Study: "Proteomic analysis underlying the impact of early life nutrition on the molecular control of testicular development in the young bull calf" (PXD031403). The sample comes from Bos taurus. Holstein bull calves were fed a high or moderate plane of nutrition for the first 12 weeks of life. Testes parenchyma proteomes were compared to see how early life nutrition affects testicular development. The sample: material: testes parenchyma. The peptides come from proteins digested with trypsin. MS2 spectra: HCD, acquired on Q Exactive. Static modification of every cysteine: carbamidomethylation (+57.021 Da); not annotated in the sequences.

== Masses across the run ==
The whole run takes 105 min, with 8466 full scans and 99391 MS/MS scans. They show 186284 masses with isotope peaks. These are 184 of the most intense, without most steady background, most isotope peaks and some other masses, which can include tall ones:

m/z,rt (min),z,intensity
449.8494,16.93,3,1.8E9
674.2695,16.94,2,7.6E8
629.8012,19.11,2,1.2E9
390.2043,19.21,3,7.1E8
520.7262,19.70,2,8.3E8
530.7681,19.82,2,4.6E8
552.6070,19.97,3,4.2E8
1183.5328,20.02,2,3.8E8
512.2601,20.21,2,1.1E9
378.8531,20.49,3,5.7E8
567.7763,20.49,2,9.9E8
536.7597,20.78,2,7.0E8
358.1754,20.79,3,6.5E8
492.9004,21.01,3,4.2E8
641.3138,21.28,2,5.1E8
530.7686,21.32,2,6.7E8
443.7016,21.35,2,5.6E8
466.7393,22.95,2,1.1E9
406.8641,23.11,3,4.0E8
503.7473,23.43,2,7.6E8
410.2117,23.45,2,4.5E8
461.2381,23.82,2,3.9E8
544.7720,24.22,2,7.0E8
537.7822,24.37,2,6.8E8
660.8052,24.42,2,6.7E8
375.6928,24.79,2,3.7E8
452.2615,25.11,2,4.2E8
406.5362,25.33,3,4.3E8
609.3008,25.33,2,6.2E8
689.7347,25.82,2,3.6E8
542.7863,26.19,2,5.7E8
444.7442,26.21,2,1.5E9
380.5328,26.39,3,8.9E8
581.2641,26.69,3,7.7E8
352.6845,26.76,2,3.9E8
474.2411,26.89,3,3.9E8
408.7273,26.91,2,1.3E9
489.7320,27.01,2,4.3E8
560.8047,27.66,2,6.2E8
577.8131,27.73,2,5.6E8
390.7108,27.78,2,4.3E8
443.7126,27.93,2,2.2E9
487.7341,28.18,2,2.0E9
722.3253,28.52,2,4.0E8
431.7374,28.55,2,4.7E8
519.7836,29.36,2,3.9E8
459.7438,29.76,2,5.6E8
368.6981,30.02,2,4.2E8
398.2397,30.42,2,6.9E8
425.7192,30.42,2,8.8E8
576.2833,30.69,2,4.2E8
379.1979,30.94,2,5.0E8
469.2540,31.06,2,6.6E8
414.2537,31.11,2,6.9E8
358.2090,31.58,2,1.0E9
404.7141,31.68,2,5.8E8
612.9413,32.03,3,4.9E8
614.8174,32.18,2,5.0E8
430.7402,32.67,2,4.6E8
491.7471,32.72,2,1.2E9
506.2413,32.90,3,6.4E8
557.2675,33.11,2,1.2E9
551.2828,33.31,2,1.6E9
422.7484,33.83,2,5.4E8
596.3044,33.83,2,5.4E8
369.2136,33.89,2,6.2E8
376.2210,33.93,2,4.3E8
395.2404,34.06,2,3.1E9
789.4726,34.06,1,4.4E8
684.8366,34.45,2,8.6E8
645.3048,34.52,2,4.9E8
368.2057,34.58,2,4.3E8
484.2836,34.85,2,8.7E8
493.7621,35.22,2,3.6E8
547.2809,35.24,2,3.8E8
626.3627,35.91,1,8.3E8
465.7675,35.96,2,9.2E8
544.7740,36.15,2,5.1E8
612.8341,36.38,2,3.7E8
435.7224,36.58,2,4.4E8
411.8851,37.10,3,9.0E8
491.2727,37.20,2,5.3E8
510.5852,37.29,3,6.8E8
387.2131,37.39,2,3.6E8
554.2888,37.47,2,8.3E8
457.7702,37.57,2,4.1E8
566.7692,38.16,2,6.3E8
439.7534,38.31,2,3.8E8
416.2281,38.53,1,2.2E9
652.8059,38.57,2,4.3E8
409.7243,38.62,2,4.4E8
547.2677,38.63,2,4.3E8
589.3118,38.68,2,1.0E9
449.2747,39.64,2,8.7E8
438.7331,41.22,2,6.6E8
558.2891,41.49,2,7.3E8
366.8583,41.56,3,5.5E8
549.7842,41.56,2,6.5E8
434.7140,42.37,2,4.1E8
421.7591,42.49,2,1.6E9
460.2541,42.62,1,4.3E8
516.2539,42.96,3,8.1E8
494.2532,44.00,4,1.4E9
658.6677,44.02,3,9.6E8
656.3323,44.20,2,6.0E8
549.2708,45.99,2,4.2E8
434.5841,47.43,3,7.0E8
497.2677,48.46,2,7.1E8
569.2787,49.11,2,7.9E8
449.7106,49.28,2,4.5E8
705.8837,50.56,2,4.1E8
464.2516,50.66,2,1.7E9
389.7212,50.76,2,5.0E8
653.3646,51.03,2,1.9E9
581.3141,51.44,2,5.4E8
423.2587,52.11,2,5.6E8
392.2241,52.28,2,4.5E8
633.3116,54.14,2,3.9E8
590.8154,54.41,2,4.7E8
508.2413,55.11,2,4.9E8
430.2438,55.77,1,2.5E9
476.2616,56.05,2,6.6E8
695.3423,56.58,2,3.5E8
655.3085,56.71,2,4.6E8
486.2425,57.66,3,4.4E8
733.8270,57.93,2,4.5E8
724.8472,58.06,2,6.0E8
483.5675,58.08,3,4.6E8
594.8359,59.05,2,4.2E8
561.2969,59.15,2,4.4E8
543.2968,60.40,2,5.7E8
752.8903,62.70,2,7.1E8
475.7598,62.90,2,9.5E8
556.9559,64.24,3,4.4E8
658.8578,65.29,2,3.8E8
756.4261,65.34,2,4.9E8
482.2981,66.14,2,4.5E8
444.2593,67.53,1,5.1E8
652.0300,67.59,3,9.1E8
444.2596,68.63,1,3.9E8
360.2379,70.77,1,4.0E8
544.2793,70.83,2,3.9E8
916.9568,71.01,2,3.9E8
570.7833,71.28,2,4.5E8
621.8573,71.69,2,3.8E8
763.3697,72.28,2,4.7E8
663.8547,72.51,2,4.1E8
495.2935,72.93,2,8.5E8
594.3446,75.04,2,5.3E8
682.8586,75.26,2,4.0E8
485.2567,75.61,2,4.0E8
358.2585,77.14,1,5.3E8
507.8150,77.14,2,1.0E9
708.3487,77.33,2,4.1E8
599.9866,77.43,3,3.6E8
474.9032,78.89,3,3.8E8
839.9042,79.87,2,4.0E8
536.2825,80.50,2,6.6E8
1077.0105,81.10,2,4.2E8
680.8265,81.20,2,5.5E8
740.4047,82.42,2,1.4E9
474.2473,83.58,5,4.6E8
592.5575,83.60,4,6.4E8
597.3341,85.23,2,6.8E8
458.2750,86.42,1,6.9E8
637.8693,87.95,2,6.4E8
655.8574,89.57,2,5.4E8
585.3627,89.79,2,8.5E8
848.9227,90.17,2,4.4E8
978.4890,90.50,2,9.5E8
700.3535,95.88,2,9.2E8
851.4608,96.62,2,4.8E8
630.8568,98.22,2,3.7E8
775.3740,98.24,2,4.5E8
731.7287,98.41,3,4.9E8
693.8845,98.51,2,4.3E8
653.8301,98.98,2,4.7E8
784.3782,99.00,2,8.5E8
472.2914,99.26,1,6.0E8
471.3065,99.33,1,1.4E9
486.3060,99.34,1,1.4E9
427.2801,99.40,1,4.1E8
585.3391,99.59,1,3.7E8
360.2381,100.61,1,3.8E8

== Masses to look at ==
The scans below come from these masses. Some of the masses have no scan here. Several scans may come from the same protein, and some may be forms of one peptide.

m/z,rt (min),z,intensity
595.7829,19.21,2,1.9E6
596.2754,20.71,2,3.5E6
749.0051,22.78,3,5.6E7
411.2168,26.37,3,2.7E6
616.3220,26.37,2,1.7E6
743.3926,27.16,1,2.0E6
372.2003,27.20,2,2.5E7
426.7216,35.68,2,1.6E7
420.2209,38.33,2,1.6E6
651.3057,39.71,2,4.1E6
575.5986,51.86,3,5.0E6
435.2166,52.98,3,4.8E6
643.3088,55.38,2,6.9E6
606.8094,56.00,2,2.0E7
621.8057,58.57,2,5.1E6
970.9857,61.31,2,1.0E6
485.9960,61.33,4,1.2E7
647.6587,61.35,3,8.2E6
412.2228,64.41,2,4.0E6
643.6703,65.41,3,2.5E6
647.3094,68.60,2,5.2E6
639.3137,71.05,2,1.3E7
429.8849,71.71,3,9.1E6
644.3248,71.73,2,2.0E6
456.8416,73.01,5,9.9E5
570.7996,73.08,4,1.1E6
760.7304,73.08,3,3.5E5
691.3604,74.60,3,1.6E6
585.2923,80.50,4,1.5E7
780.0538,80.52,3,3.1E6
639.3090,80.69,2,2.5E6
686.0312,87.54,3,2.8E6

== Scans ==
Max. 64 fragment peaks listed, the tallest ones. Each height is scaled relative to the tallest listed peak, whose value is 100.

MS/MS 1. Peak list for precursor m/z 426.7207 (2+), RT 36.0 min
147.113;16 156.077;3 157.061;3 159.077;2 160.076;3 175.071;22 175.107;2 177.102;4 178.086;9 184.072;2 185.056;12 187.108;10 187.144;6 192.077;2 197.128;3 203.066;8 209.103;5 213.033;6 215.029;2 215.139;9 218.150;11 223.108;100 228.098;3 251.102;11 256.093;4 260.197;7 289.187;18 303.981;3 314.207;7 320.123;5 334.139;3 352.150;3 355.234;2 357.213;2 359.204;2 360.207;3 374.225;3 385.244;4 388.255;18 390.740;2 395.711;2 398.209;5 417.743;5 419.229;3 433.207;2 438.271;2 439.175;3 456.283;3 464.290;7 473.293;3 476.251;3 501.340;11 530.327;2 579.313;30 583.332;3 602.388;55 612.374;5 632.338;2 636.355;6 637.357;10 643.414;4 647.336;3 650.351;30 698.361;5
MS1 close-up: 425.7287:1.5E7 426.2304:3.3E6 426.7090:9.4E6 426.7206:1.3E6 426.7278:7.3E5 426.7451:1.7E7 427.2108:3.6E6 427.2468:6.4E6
Fragment matches: 147.113 y1 +K, 260.197 y2 +L, 583.332 y4 +WH, 698.361 y5 +D, 398.209 y6(2+) +P
Assignment: GPDWHLK (confidence 90%)
Probable second peptide in the scan: SYTLVAAK [z=2] - 218.150 y2, 251.102 b2, 289.187 y3, 352.150 b3, 388.255 y4, 501.340 y5, 602.388 y6

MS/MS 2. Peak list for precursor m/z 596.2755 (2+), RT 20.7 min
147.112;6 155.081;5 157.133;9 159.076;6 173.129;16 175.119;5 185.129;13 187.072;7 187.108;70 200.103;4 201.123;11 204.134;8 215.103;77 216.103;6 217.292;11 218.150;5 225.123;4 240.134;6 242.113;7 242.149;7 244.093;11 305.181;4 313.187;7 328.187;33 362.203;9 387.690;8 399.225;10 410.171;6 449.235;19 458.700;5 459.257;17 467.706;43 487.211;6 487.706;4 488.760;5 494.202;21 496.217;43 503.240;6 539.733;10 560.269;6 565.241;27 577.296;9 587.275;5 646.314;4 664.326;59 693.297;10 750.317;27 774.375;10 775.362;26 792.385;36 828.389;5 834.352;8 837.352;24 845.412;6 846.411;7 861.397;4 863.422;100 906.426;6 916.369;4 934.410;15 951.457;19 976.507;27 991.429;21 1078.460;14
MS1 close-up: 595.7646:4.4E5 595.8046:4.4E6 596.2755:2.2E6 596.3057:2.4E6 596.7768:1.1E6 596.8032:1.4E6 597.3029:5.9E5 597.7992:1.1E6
Fragment matches: no assignments
Assignment: unknown

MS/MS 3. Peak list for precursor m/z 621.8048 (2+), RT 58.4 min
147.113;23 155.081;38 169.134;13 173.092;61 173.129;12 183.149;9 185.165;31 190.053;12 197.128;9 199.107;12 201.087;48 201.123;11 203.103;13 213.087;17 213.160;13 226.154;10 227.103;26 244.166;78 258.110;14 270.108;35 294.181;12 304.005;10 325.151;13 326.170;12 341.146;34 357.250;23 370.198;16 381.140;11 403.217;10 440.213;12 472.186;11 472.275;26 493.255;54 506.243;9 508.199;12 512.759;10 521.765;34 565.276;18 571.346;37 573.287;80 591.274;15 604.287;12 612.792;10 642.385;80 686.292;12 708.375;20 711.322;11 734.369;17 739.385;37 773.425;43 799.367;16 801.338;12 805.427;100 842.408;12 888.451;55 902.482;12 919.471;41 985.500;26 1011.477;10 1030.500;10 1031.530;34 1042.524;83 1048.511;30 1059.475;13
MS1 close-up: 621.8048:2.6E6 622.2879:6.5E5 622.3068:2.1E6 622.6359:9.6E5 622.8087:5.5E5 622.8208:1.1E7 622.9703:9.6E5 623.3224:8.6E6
Fragment matches: 147.113 y1 +K, 244.166 y2 +P, 357.250 y3 +L, 472.275 y4 +D, 571.346 y5 +V, 642.385 y6 +A, 773.425 y7 +M, 888.451 y8 +D, 985.500 y9 +P, 493.255 y9(2+), 1042.524 y10 +G, 521.765 y10(2+), 201.087 b2 +AE, 258.110 b3 +G, 226.154 y2-H2O, 512.759 y10-H2O(2+), 173.092 a2, 155.081 int(GP), 213.087 int(PD), 270.108 int(GPD), 326.170 int(DLP)
Assignment: AEGPDMAVDLPK (confidence 99%)

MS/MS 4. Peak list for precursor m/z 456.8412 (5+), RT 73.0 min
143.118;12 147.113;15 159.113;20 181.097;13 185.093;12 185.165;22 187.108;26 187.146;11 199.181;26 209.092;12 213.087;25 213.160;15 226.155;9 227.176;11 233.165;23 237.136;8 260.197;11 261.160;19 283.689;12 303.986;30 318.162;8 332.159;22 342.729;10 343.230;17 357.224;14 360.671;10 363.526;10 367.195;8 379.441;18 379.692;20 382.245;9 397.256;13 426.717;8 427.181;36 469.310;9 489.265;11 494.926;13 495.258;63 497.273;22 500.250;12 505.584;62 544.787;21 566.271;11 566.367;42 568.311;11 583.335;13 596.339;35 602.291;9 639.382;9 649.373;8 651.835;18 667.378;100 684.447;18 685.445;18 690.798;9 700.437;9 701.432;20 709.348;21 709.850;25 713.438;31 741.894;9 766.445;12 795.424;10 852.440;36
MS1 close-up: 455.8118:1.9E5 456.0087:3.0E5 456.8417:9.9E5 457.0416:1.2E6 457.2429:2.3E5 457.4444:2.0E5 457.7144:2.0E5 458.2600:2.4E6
Compared with scan 1, this peptide measures about 1427.74 Da heavier. The peaks in common include scan 1's y1, y2 and y4.
Fragment matches: 147.113 y1 +K, 260.197 y2 +L, 397.256 y3 +H, 583.335 y4 +W, 795.424 y6 +PD, 852.440 y7 +G, 426.717 y7(2+), 495.258 y8(2+) +H, 544.787 y9(2+) +V, 363.526 y9(3+), 651.835 y11(2+) +VD, 709.348 y12(2+) +D, 505.584 y13(3+) +P, 382.245 b4, 497.273 b5 +D, 596.339 b6 +V, 667.378 b7 +A, 766.445 b8 +V, 649.373 b7-H2O, 639.382 a7, 185.093 int(PD-CO), 213.087 int(PD), 226.155 int(PK), 237.136 int(VH), 427.181 int(PDVD), 709.850 y12(2+) iso1
Assignment: GPKVDVAVPDVDVHGPDWHLK (confidence 99%)

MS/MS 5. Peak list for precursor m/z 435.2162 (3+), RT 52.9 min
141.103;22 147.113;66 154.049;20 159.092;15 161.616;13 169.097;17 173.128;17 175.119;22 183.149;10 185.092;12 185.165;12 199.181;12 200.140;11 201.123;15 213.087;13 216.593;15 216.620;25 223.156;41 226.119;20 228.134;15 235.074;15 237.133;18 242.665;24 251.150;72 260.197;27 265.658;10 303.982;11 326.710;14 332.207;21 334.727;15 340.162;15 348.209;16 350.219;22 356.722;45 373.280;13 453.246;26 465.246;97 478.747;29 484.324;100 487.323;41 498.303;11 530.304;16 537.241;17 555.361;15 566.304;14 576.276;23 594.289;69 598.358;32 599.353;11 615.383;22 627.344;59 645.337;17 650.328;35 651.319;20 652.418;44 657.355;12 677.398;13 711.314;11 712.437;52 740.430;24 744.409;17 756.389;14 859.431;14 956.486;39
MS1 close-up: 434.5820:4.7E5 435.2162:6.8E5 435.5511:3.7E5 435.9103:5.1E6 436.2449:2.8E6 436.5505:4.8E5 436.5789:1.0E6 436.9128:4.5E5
Fragment matches: 147.113 y1 +K, 530.304 y4 +FHV, 265.658 y4(2+), 645.337 y5 +D, 744.409 y6 +V, 859.431 y7 +D, 956.486 y8 +P, 478.747 y8(2+), 201.123 b2 +LS, 173.128 a2
Assignment: LSM[+15.9949]PDVDFHVK (confidence 90%)
Probable second peptide in the scan: VHNEGLPAPIVR [z=3] - 175.119 y1, 237.133 b2, 484.324 y4, 537.241 b5, 555.361 y5, 650.328 b6, 652.418 y6

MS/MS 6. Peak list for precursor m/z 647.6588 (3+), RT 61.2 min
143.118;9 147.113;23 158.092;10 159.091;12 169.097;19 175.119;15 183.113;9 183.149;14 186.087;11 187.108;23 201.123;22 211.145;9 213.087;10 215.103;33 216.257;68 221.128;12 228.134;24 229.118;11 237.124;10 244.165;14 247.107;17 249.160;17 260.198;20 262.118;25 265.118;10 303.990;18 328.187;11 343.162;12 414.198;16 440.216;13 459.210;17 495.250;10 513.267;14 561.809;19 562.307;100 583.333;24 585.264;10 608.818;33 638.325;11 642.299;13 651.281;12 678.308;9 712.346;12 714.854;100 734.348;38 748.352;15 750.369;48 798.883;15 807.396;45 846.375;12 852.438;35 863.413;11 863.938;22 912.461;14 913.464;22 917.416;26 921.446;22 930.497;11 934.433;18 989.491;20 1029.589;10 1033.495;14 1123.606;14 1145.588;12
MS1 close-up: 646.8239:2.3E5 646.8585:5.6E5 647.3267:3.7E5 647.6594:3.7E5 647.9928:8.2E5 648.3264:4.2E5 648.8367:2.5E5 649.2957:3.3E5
Relative to scan 1, this peptide measures about 1088.53 Da heavier. Recurring here: that scan's y1, y2 and y4.
Fragment matches: 147.113 y1 +K, 260.198 y2 +L, 583.333 y4 +WH, 852.438 y7 +GPD, 989.491 y8 +H, 495.250 y8(2+), 1145.588 y10 +GV, 608.818 y11(2+) +A, 714.854 y13(2+) +PD, 750.369 y14(2+) +A, 807.396 y15(2+) +N, 863.938 y16(2+) +I, 921.446 y17(2+) +D, 215.103 b2 +VD, 328.187 b3 +I, 513.267 b5 +NA, 798.883 y15-NH3(2+), 187.108 a2, 158.092 int(NA-CO), 169.097 int(AP), 186.087 int(NA), 201.123 int(DI-CO), 213.087 int(PD), 228.134 int(IN), 229.118 int(DI), 343.162 int(DIN), 414.198 int(DINA), 440.216 int(PDAGV), 159.091 W immonium
Assignment: VDINAPDAGVHGPDWHLK (confidence 99%)

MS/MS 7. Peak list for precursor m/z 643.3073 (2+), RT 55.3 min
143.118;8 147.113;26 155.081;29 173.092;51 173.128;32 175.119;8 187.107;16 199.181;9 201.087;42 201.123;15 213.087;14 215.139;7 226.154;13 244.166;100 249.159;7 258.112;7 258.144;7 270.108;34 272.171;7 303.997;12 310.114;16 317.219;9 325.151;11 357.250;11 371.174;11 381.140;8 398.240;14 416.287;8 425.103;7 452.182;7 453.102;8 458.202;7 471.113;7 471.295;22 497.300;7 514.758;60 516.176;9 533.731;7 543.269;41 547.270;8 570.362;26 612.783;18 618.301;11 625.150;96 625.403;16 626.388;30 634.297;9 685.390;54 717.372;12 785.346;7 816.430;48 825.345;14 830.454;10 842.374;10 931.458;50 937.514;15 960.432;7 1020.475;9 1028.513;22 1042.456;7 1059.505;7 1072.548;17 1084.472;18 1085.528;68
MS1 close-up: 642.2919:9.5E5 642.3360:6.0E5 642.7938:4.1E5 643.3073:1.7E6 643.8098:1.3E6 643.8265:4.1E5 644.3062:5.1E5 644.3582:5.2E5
Fragment matches: 147.113 y1 +K, 244.166 y2 +P, 357.250 y3 +L, 471.295 y4 +N, 570.362 y5 +V, 685.390 y6 +D, 816.430 y7 +M, 931.458 y8 +D, 1028.513 y9 +P, 514.758 y9(2+), 1085.528 y10 +G, 543.269 y10(2+), 201.087 b2 +AE, 258.112 b3 +G, 1042.456 b10, 226.154 y2-H2O, 452.182 b5-H2O, 173.092 a2, 155.081 int(GP), 213.087 int(PD), 270.108 int(GPD)
Assignment: AEGPDMDVNLPK (confidence 99%)

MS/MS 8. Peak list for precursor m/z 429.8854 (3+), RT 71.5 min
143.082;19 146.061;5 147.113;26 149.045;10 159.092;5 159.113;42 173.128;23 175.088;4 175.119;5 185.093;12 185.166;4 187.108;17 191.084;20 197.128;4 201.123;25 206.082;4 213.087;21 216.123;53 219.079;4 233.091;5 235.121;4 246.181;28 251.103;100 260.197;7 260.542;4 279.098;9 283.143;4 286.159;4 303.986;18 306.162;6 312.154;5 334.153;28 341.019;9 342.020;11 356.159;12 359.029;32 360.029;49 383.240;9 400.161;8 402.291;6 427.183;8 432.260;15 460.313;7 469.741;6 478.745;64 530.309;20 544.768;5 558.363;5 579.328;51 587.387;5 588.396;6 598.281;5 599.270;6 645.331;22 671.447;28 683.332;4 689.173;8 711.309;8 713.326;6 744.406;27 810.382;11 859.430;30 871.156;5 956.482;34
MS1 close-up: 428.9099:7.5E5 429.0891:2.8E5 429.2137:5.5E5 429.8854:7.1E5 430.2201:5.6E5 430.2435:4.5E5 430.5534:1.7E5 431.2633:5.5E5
Compared with scan 5, the neutral mass is about 15.99 Da lighter. The peaks in common include that scan's b2, y1, y4, y5, y6, y7, y8 and y8(2+).
Fragment matches: 147.113 y1 +K, 246.181 y2 +V, 383.240 y3 +H, 530.309 y4 +F, 645.331 y5 +D, 744.406 y6 +V, 859.430 y7 +D, 956.482 y8 +P, 478.745 y8(2+), 201.123 b2 +LS, 469.741 y8-H2O(2+), 173.128 a2, 312.154 int(PDV), 400.161 int(DFH), 427.183 int(PDVD), 711.309 int(PDVDFH)
Assignment: LSMPDVDFHVK (confidence 99%)

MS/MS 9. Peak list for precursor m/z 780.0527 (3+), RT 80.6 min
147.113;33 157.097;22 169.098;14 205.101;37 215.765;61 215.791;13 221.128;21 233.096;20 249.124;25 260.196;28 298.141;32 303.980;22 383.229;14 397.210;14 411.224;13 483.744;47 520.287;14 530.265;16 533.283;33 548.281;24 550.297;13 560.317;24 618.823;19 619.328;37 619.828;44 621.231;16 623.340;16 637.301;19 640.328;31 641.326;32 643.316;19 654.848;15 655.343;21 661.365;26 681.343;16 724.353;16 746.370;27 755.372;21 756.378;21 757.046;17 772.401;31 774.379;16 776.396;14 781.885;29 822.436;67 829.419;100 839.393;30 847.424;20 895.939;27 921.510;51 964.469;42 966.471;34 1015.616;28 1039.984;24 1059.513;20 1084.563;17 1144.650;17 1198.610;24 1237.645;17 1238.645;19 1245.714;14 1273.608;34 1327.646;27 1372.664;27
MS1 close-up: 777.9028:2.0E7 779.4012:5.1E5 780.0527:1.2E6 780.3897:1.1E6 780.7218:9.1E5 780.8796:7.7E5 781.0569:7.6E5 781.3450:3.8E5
Fragment matches: 147.113 y1 +K, 260.196 y2 +L, 560.317 y4 +WN, 772.401 y6 +PD, 829.419 y7 +G, 966.471 y8 +H, 483.744 y8(2+), 533.283 y9(2+) +V, 640.328 y11(2+) +VD, 746.370 y13(2+) +PD, 781.885 y14(2+) +A, 839.393 y15(2+) +D, 895.939 y16(2+) +L, 964.469 y17(2+) +H, 756.378 y20(3+) +PEI, 169.098 b2 +AP, 298.141 b3 +E, 411.224 b4 +I, 548.281 b5 +H, 661.365 b6 +L, 776.396 b7 +D, 847.424 b8 +A, 1059.513 b10 +PD, 530.265 b10(2+), 1273.608 b12 +VD, 637.301 b12(2+), 1372.664 b13 +V, 755.372 b14(2+) +H, 1039.984 b19(2+), 383.229 a4, 520.287 a5, 774.379 prec-NH3(3+), 397.210 int(LDAP)
Assignment: APEIHLDAPDVDVHGPDWNLK (confidence 99%)

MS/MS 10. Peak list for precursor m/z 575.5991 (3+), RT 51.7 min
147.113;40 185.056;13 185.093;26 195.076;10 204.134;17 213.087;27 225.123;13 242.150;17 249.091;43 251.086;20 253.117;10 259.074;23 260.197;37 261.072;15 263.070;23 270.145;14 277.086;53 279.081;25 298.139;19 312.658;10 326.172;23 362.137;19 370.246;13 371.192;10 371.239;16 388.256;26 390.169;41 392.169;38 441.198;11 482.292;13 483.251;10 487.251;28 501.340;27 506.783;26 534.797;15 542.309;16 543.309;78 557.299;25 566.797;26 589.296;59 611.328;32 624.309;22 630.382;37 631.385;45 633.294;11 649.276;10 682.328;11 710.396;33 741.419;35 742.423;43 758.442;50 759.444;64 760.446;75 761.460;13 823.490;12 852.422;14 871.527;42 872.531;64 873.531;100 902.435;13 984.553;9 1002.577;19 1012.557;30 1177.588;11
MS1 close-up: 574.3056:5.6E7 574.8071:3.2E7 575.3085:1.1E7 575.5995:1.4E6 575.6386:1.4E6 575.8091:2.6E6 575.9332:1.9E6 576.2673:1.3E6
Fragment matches: 147.113 y1 +K, 204.134 y2 +G, 487.251 y5 +GPE, 624.309 y6 +H, 312.658 y6(2+), 852.422 y8 +DI, 483.251 y9(2+) +I, 1177.588 y11 +PD, 589.296 y11(2+), 682.328 y13(2+) +DA, 263.070 b2 +M[+15.9949]D, 362.137 b3 +V, 298.139 b3-CH4SO
Assignment: M[+15.9949]DVDAPDIDIHGPEGK (confidence 90%)
Probable second peptide in the scan: M[+15.9949]ELQEIQLK [z=2] - 260.197 y2, 277.086 b2, 388.256 y3, 390.169 b3, 501.340 y4, 630.382 y5, 758.442 y6, 871.527 y7

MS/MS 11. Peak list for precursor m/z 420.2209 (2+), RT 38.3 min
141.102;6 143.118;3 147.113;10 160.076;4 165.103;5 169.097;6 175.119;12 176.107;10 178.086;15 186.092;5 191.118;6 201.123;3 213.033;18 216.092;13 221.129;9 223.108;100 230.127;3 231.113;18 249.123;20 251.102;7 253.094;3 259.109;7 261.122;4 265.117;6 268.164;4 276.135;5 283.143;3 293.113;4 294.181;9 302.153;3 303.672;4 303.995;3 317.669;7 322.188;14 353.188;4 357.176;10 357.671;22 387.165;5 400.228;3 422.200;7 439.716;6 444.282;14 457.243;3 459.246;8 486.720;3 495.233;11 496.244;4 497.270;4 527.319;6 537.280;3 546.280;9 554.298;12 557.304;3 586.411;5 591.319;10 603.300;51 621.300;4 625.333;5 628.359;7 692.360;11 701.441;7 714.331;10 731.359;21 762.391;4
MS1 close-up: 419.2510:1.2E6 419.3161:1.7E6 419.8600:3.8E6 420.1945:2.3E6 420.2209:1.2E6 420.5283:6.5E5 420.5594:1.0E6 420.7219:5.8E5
Fragment matches: 147.113 y1 +K, 444.282 y4 +PSL, 591.319 y5 +M[+15.9949], 692.360 y6 +T, 249.123 b2 +FT, 527.319 y5-CH4SO, 231.113 b2-H2O, 221.129 a2
Assignment: FTM[+15.9949]PSLK (confidence 80%); or FTMELAK (confidence 10%)
Probable second peptide in the scan: SYEFQGSHFR [z=3] - 175.119 y1, 251.102 b2, 322.188 y2, 459.246 y3, 546.280 y4, 603.300 y5, 731.359 y6

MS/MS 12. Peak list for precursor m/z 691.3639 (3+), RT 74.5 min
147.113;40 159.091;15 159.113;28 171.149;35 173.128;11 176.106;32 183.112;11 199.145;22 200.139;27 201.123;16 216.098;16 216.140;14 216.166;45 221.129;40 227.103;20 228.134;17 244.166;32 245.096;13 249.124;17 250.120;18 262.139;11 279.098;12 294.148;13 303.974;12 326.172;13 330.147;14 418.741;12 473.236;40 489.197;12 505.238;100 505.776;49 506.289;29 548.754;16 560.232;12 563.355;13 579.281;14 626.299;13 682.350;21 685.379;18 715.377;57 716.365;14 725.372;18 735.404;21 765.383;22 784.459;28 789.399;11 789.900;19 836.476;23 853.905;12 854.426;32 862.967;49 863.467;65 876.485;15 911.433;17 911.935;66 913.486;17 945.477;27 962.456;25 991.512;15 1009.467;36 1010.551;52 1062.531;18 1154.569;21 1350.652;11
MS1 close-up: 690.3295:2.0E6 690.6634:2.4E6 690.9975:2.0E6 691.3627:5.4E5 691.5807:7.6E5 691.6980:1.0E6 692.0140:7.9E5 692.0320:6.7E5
Fragment matches: 147.113 y1 +K, 244.166 y2 +P, 685.379 y6, 784.459 y7 +V, 913.486 y8 +E, 1010.551 y9 +P, 505.776 y9(2+), 862.967 y16(2+), 201.123 b2 +IS, 1062.531 b10, 183.112 b2-H2O, 330.147 b3-H2O, 473.236 b9-H2O(2+), 173.128 a2, 326.172 int(EVP), 863.467 y16(2+) iso1
Assignment: ISM[+15.9949]PGFKGEVPEVDVNLPK (confidence 90%)

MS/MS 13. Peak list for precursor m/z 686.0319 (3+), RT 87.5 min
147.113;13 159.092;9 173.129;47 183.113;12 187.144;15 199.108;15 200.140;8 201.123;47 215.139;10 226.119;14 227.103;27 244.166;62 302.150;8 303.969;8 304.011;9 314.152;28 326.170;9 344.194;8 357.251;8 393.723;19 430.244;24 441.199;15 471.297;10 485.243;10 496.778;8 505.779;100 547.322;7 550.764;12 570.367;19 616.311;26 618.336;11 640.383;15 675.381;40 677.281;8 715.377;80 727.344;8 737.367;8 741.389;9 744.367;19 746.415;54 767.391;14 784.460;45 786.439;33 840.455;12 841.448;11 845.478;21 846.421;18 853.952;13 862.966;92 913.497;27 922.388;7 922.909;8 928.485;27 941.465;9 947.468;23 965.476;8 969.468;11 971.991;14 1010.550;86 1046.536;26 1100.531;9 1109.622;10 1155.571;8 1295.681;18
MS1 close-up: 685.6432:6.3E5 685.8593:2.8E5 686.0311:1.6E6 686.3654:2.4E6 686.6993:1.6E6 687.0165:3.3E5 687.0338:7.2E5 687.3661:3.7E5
Relative to scan 12, the neutral mass is about 16.00 Da lighter. Recurring here: that scan's b2, y1, y2, y7, y8, y9, y9(2+) and y16(2+). Moved by the same mass: that scan's b10 to 1046.536.
Fragment matches: 147.113 y1 +K, 244.166 y2 +P, 357.251 y3 +L, 471.297 y4 +N, 570.367 y5 +V, 784.460 y7 +VD, 913.497 y8 +E, 1010.550 y9 +P, 505.779 y9(2+), 1109.622 y10 +V, 1295.681 y12 +GE, 862.966 y16(2+), 928.485 y17(2+) +M, 971.991 y18(2+) +S, 201.123 b2 +IS, 947.468 b9, 1046.536 b10 +V, 496.778 y9-H2O(2+), 853.952 y16-H2O(2+), 183.113 b2-H2O, 314.152 b3-H2O, 744.367 b7-NH3, 173.129 a2, 199.108 int(PE-CO), 227.103 int(PE), 302.150 int(PGF), 326.170 int(EVP), 430.244 int(PGFK), 441.199 int(PEVD), 616.311 int(PGFKGE)
Assignment: ISMPGFKGEVPEVDVNLPK (confidence 99%)

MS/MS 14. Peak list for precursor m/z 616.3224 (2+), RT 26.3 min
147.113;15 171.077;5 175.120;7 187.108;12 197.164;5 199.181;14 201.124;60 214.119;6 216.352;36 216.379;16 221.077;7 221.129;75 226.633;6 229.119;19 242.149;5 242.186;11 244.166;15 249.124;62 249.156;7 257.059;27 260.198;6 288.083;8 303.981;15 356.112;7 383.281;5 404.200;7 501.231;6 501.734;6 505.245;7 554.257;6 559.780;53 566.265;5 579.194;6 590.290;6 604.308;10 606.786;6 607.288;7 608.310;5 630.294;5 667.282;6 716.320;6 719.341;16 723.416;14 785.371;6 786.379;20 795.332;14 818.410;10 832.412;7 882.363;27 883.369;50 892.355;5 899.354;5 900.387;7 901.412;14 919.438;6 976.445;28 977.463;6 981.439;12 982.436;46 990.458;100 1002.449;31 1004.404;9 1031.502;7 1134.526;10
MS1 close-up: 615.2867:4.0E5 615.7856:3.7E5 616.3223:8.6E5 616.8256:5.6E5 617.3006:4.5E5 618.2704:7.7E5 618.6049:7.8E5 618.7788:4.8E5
Fragment matches: 147.113 y1 +K, 244.166 y2 +P, 404.200 y3 +C, 505.245 y4 +T, 604.308 y5 +V, 719.341 y6 +D, 818.410 y7 +V, 990.458 y9 +GD, 559.780 y10(2+) +K, 242.186 b2 +IK
Assignment: IKGDVDVTCPK (confidence 99%)

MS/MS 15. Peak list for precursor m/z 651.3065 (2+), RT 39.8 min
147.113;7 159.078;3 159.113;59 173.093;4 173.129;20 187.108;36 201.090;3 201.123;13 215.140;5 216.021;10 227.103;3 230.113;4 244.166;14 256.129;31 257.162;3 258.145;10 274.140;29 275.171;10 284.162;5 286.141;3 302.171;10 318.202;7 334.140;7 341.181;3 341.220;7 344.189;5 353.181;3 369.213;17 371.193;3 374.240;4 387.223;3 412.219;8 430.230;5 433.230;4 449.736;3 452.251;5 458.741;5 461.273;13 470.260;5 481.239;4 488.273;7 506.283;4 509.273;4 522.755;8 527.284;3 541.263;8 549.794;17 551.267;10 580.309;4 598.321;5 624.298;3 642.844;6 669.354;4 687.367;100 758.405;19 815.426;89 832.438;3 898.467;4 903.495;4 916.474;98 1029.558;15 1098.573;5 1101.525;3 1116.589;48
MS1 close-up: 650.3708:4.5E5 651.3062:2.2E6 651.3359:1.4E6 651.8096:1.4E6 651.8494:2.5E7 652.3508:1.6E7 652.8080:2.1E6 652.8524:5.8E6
Compared with scan 7, this peptide measures about 16.00 Da heavier. The peaks in common include that scan's b2, y1 and y2. Moved by the same mass, divided by the ion's charge: that scan's y9(2+) to 522.755, y10 to 1101.525, y10(2+) to 551.267.
Fragment matches: 147.113 y1 +K, 244.166 y2 +P, 522.755 y9(2+), 1101.525 y10 +G, 551.267 y10(2+), 201.090 b2 +AE, 173.093 a2, 230.113 a3
Assignment: AEGPDM[+15.9949]DVNLPK (confidence 90%)

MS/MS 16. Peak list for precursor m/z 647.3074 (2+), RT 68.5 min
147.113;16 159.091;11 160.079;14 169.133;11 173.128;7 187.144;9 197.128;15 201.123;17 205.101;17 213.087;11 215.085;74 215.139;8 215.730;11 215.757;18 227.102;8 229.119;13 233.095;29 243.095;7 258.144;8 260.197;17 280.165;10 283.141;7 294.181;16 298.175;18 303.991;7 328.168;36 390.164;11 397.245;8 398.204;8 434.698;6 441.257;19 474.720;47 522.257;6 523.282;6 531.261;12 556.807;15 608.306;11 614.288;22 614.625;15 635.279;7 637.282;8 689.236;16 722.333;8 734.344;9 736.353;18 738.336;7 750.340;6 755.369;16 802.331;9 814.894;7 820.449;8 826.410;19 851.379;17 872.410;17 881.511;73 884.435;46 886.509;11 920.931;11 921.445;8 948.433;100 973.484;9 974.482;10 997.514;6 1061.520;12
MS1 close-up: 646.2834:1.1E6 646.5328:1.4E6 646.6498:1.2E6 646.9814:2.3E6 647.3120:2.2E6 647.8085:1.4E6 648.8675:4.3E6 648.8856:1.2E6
Fragment matches: 147.113 y1 +K, 260.197 y2 +L, 522.257 y4 +M[+15.9949]D, 637.282 y5 +D, 736.353 y6 +V, 851.379 y7 +D, 948.433 y8 +P, 474.720 y8(2+), 1061.520 y9 +L, 531.261 y9(2+), 233.095 b2 +MT, 884.435 y8-CH4SO, 997.514 y9-CH4SO, 215.085 b2-H2O, 328.168 b3-H2O, 205.101 a2
Assignment: MTLPDVDM[+15.9949]DLK (confidence 99%)

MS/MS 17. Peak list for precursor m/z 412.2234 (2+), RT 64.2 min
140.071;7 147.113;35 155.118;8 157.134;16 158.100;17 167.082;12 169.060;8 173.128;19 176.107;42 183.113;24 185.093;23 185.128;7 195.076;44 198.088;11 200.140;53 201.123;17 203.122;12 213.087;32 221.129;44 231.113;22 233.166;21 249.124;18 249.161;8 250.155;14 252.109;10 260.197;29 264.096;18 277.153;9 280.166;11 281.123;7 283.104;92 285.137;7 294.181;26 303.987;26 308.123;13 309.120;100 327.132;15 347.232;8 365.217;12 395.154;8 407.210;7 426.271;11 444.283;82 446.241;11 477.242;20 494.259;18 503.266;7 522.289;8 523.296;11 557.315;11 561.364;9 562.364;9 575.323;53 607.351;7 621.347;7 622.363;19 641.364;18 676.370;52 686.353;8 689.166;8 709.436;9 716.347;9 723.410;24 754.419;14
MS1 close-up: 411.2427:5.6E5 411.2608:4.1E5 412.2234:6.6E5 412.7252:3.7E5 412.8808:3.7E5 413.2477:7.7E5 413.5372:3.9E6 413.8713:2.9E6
Fragment matches: 147.113 y1 +K, 260.197 y2 +L, 347.232 y3 +S, 444.283 y4 +P, 575.323 y5 +M, 676.370 y6 +T, 249.124 b2 +FT, 426.271 y4-H2O, 557.315 y5-H2O, 231.113 b2-H2O, 221.129 a2
Assignment: FTMPSLK (confidence 99%)

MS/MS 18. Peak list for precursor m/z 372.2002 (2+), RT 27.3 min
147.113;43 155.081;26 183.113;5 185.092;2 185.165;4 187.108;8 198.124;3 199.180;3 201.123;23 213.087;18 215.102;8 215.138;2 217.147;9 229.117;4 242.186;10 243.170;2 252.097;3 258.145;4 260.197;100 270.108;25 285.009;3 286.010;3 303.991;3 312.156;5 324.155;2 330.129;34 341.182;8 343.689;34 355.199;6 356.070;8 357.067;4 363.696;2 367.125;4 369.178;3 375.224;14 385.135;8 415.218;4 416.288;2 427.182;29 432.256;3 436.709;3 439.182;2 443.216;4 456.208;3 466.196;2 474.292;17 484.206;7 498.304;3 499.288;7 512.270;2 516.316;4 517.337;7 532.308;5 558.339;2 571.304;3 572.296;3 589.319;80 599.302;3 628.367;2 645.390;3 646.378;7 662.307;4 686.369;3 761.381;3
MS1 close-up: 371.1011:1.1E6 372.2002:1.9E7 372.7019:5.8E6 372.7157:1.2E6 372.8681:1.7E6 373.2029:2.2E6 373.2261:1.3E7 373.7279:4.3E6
Fragment matches: 147.113 y1 +K, 260.197 y2 +I, 375.224 y3 +D, 474.292 y4 +V, 589.319 y5 +D, 686.369 y6 +P, 343.689 y6(2+), 155.081 b2 +GP, 270.108 b3 +D, 369.178 b4 +V, 484.206 b5 +D, 242.186 y2-H2O, 243.170 y2-NH3, 571.304 y5-H2O, 572.296 y5-NH3, 252.097 b3-H2O, 466.196 b5-H2O, 341.182 a4, 456.208 a5, 185.092 int(PD-CO), 187.108 int(DV-CO), 201.123 int(DI-CO), 213.087 int(PD), 215.102 int(DV), 229.117 int(DI), 312.156 int(PDV), 330.129 int(DVD), 427.182 int(PDVD), 443.216 int(DVDI)
Assignment: GPDVDIK (confidence 99%)

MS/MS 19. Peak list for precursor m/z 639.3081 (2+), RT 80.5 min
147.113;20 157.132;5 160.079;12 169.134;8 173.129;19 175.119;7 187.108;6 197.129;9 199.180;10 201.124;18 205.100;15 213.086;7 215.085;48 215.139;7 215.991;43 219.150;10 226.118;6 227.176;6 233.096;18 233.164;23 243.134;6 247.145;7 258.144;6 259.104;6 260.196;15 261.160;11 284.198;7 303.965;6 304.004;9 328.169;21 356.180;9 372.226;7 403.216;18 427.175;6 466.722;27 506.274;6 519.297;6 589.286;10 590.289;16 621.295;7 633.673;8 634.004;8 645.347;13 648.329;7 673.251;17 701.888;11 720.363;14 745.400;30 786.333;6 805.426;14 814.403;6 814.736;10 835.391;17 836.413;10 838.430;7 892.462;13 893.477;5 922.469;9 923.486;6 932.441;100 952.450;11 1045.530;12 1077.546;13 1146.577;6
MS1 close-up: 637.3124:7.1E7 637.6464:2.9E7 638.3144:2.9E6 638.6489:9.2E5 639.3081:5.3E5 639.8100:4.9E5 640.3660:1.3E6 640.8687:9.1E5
Compared with scan 16, the neutral mass is about 16.00 Da lighter. The peaks in common include scan 16's b2, y1 and y2. Shifted by that mass, divided by the ion's charge: that scan's y5 to 621.295, y6 to 720.363, y7 to 835.391, y8 to 932.441, y8(2+) to 466.722.
Fragment matches: 147.113 y1 +K, 260.196 y2 +L, 506.274 y4 +MD, 621.295 y5 +D, 720.363 y6 +V, 835.391 y7 +D, 932.441 y8 +P, 466.722 y8(2+), 1045.530 y9 +L, 1146.577 y10 +T, 233.096 b2 +MT, 215.085 b2-H2O, 328.169 b3-H2O, 205.100 a2, 673.251 int(PDVDMD)
Assignment: MTLPDVDMDLK (confidence 99%)

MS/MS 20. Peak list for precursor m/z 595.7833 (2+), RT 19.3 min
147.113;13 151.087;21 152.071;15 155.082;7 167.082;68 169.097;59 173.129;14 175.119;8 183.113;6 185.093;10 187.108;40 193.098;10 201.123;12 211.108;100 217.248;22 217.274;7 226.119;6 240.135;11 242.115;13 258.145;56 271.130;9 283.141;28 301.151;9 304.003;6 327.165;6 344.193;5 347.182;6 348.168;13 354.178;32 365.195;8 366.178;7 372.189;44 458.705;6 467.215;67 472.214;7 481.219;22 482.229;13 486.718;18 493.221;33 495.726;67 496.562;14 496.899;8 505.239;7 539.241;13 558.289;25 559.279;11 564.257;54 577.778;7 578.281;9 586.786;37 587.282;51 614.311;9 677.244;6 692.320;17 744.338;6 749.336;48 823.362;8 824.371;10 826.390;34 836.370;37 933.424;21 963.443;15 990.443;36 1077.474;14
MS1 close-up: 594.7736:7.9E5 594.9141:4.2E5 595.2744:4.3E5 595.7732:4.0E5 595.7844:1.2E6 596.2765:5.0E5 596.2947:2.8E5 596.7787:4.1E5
Fragment matches: 175.119 y1 +R, 493.221 y4 +GTC, 564.257 y5 +A, 692.320 y6 +Q, 749.336 y7 +G, 836.370 y8 +S, 933.424 y9 +P, 467.215 y9(2+), 990.443 y10 +G, 495.726 y10(2+), 1077.474 y11 +S, 539.241 y11(2+), 201.123 b2 +LS, 258.145 b3 +G, 458.705 y9-NH3(2+), 486.718 y10-H2O(2+), 183.113 b2-H2O, 240.135 b3-H2O, 173.129 a2, 155.082 int(GP), 167.082 int(PS-H2O), 185.093 int(PS), 242.115 int(SGP)
Assignment: LSGPSGQAGTCR (confidence 99%)

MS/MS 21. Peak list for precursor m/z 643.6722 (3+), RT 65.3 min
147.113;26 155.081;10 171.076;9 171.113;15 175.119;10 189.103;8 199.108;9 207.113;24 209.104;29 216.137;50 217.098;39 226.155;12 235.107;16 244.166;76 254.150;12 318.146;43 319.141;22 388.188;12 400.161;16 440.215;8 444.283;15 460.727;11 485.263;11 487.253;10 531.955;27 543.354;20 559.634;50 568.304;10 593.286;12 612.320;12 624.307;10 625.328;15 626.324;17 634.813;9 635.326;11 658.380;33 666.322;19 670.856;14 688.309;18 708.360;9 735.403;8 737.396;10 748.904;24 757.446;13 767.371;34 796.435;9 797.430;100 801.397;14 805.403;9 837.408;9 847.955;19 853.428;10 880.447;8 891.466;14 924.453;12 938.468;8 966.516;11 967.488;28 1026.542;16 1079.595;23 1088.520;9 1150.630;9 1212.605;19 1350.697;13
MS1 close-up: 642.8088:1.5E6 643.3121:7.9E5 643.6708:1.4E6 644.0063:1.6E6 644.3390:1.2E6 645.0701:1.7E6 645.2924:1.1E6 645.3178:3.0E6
Fragment matches: 147.113 y1 +K, 244.166 y2 +P, 444.283 y4 +SL, 543.354 y5 +V, 658.380 y6 +D, 757.446 y7 +V, 485.263 y9(2+) +PD, 1026.542 y10 +G, 1212.605 y12 +GE, 670.856 y13(2+) +K, 748.904 y15(2+) +GV, 797.430 y16(2+) +P, 531.955 y16(3+), 847.955 y17(2+) +T, 891.466 y18(2+) +S, 235.107 b2 +FS, 226.155 y2-H2O, 217.098 b2-H2O, 318.146 b3-H2O, 207.113 a2, 155.081 int(PG), 171.113 int(TP-CO), 199.108 int(TP), 254.150 int(PGV)
Assignment: FSTPGVKGEGPDVDVSLPK (confidence 99%)

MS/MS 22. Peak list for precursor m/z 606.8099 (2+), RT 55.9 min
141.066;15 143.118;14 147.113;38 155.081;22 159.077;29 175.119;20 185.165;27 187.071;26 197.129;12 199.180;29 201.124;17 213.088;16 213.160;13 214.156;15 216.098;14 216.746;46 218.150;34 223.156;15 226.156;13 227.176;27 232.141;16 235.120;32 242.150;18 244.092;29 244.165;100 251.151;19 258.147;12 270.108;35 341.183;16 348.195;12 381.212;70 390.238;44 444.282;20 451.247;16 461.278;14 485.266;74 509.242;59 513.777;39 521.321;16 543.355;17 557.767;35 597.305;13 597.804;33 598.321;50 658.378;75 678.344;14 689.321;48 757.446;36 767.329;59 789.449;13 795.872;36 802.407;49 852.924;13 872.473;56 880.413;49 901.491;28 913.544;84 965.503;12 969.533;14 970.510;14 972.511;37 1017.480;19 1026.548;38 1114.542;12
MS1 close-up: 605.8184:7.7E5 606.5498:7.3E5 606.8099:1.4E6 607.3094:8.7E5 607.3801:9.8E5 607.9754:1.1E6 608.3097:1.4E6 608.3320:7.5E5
Relative to scan 21, this peptide measures about 716.39 Da lighter. Recurring here: that scan's y1, y2, y4, y5, y6, y7, y9(2+) and y10.
Fragment matches: 147.113 y1 +K, 244.165 y2 +P, 444.282 y4 +SL, 543.355 y5 +V, 658.378 y6 +D, 757.446 y7 +V, 872.473 y8 +D, 969.533 y9 +P, 485.266 y9(2+), 1026.548 y10 +G, 513.777 y10(2+), 187.071 b2 +GE, 244.092 b3 +G, 226.156 y2-H2O, 159.077 a2, 216.098 a3, 597.804 prec-H2O(2+), 270.108 int(GPD)
Assignment: GEGPDVDVSLPK (confidence 99%)

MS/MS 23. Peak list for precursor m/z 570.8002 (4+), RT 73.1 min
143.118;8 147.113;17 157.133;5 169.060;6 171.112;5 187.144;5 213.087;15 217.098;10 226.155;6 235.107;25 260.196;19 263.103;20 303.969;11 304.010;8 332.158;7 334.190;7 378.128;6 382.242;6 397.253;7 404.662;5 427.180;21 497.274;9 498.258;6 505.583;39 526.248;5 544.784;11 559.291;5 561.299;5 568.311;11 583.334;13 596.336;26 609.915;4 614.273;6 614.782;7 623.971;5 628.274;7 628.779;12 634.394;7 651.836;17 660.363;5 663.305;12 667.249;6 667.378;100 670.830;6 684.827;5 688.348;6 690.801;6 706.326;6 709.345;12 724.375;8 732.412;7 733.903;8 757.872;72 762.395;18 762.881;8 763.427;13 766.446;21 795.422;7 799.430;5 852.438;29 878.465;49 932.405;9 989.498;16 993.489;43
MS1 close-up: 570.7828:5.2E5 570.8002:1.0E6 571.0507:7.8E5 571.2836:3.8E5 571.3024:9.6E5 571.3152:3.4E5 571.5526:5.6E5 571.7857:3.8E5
The same neutral mass as scan 4, at another charge and at about the same time. The peaks in common include that scan's y3, y4, y6, y7, y9(2+), y11(2+), y12(2+) and y13(3+).
Fragment matches: 147.113 y1 +K, 260.196 y2 +L, 397.253 y3 +H, 583.334 y4 +W, 795.422 y6 +PD, 852.438 y7 +G, 989.498 y8 +H, 544.784 y9(2+) +V, 651.836 y11(2+) +VD, 709.345 y12(2+) +D, 757.872 y13(2+) +P, 505.583 y13(3+), 382.242 b4, 497.274 b5 +D, 596.336 b6 +V, 667.378 b7 +A, 334.190 b7(2+), 766.446 b8 +V, 143.118 int(VA-CO), 171.112 int(VA), 213.087 int(PD), 226.155 int(PK), 427.180 int(PDVD), 526.248 int(PDVDV), 663.305 int(PDVDVH)
Assignment: GPKVDVAVPDVDVHGPDWHLK (confidence 99%)
Probable second peptide in the scan: FDDENFILK [z=2] - 263.103 b2, 378.128 b3, 634.394 y5, 878.465 y7, 993.489 y8

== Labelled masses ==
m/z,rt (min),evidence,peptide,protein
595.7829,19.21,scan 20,LSGPSGQAGTCR,AHNAK
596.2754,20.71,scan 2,no label,-
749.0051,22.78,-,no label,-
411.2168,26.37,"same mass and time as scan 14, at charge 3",IKGDVDVTCPK,AHNAK
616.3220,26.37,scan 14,IKGDVDVTCPK,AHNAK
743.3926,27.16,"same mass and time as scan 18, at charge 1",GPDVDIK,AHNAK
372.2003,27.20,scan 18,GPDVDIK,AHNAK
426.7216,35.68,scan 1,GPDWHLK,AHNAK
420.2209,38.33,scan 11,FTM[+15.9949]PSLK (uncertain),"AHNAK, if the peptide is right"
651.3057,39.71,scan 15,AEGPDM[+15.9949]DVNLPK,AHNAK
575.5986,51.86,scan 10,M[+15.9949]DVDAPDIDIHGPEGK,AHNAK
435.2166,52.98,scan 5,LSM[+15.9949]PDVDFHVK,AHNAK
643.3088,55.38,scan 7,AEGPDMDVNLPK,AHNAK
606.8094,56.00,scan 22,GEGPDVDVSLPK,AHNAK
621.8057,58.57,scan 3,AEGPDMAVDLPK,AHNAK
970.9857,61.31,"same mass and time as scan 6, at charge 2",VDINAPDAGVHGPDWHLK,AHNAK
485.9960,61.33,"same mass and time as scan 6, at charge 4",VDINAPDAGVHGPDWHLK,AHNAK
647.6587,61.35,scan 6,VDINAPDAGVHGPDWHLK,AHNAK
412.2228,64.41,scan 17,FTMPSLK,AHNAK
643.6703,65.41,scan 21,FSTPGVKGEGPDVDVSLPK,AHNAK
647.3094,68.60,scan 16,MTLPDVDM[+15.9949]DLK,AHNAK
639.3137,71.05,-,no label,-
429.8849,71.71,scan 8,LSMPDVDFHVK,AHNAK
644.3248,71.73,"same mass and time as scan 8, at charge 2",LSMPDVDFHVK,AHNAK
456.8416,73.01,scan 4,GPKVDVAVPDVDVHGPDWHLK,AHNAK
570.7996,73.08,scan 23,GPKVDVAVPDVDVHGPDWHLK,AHNAK
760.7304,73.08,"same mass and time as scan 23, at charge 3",GPKVDVAVPDVDVHGPDWHLK,AHNAK
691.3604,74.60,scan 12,ISM[+15.9949]PGFKGEVPEVDVNLPK,AHNAK
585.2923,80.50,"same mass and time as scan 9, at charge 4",APEIHLDAPDVDVHGPDWNLK,AHNAK
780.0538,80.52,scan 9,APEIHLDAPDVDVHGPDWNLK,AHNAK
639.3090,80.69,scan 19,MTLPDVDMDLK,AHNAK
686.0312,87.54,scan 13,ISMPGFKGEVPEVDVNLPK,AHNAK

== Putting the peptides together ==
- Scans 1, 3, 4, 5, 6, 7, 8, 9, 10, 12, 13, 14, 15, 16, 17, 18, 19, 20, 21, 22 and 23: 16 peptides of AHNAK nucleoprotein (AHNAK, A0A3Q1NE82). These scans cover residues 559-570, 638-656, 699-709, 744-750, 1008-1014, 1069-1079, 1612-1618, 1750-1767, 2541-2561, 2577-2588, 2645-2655, 2954-2972, 3056-3071, 3249-3269 and 3285-3296 of its 5640 residues. Scan 11 may belong here too.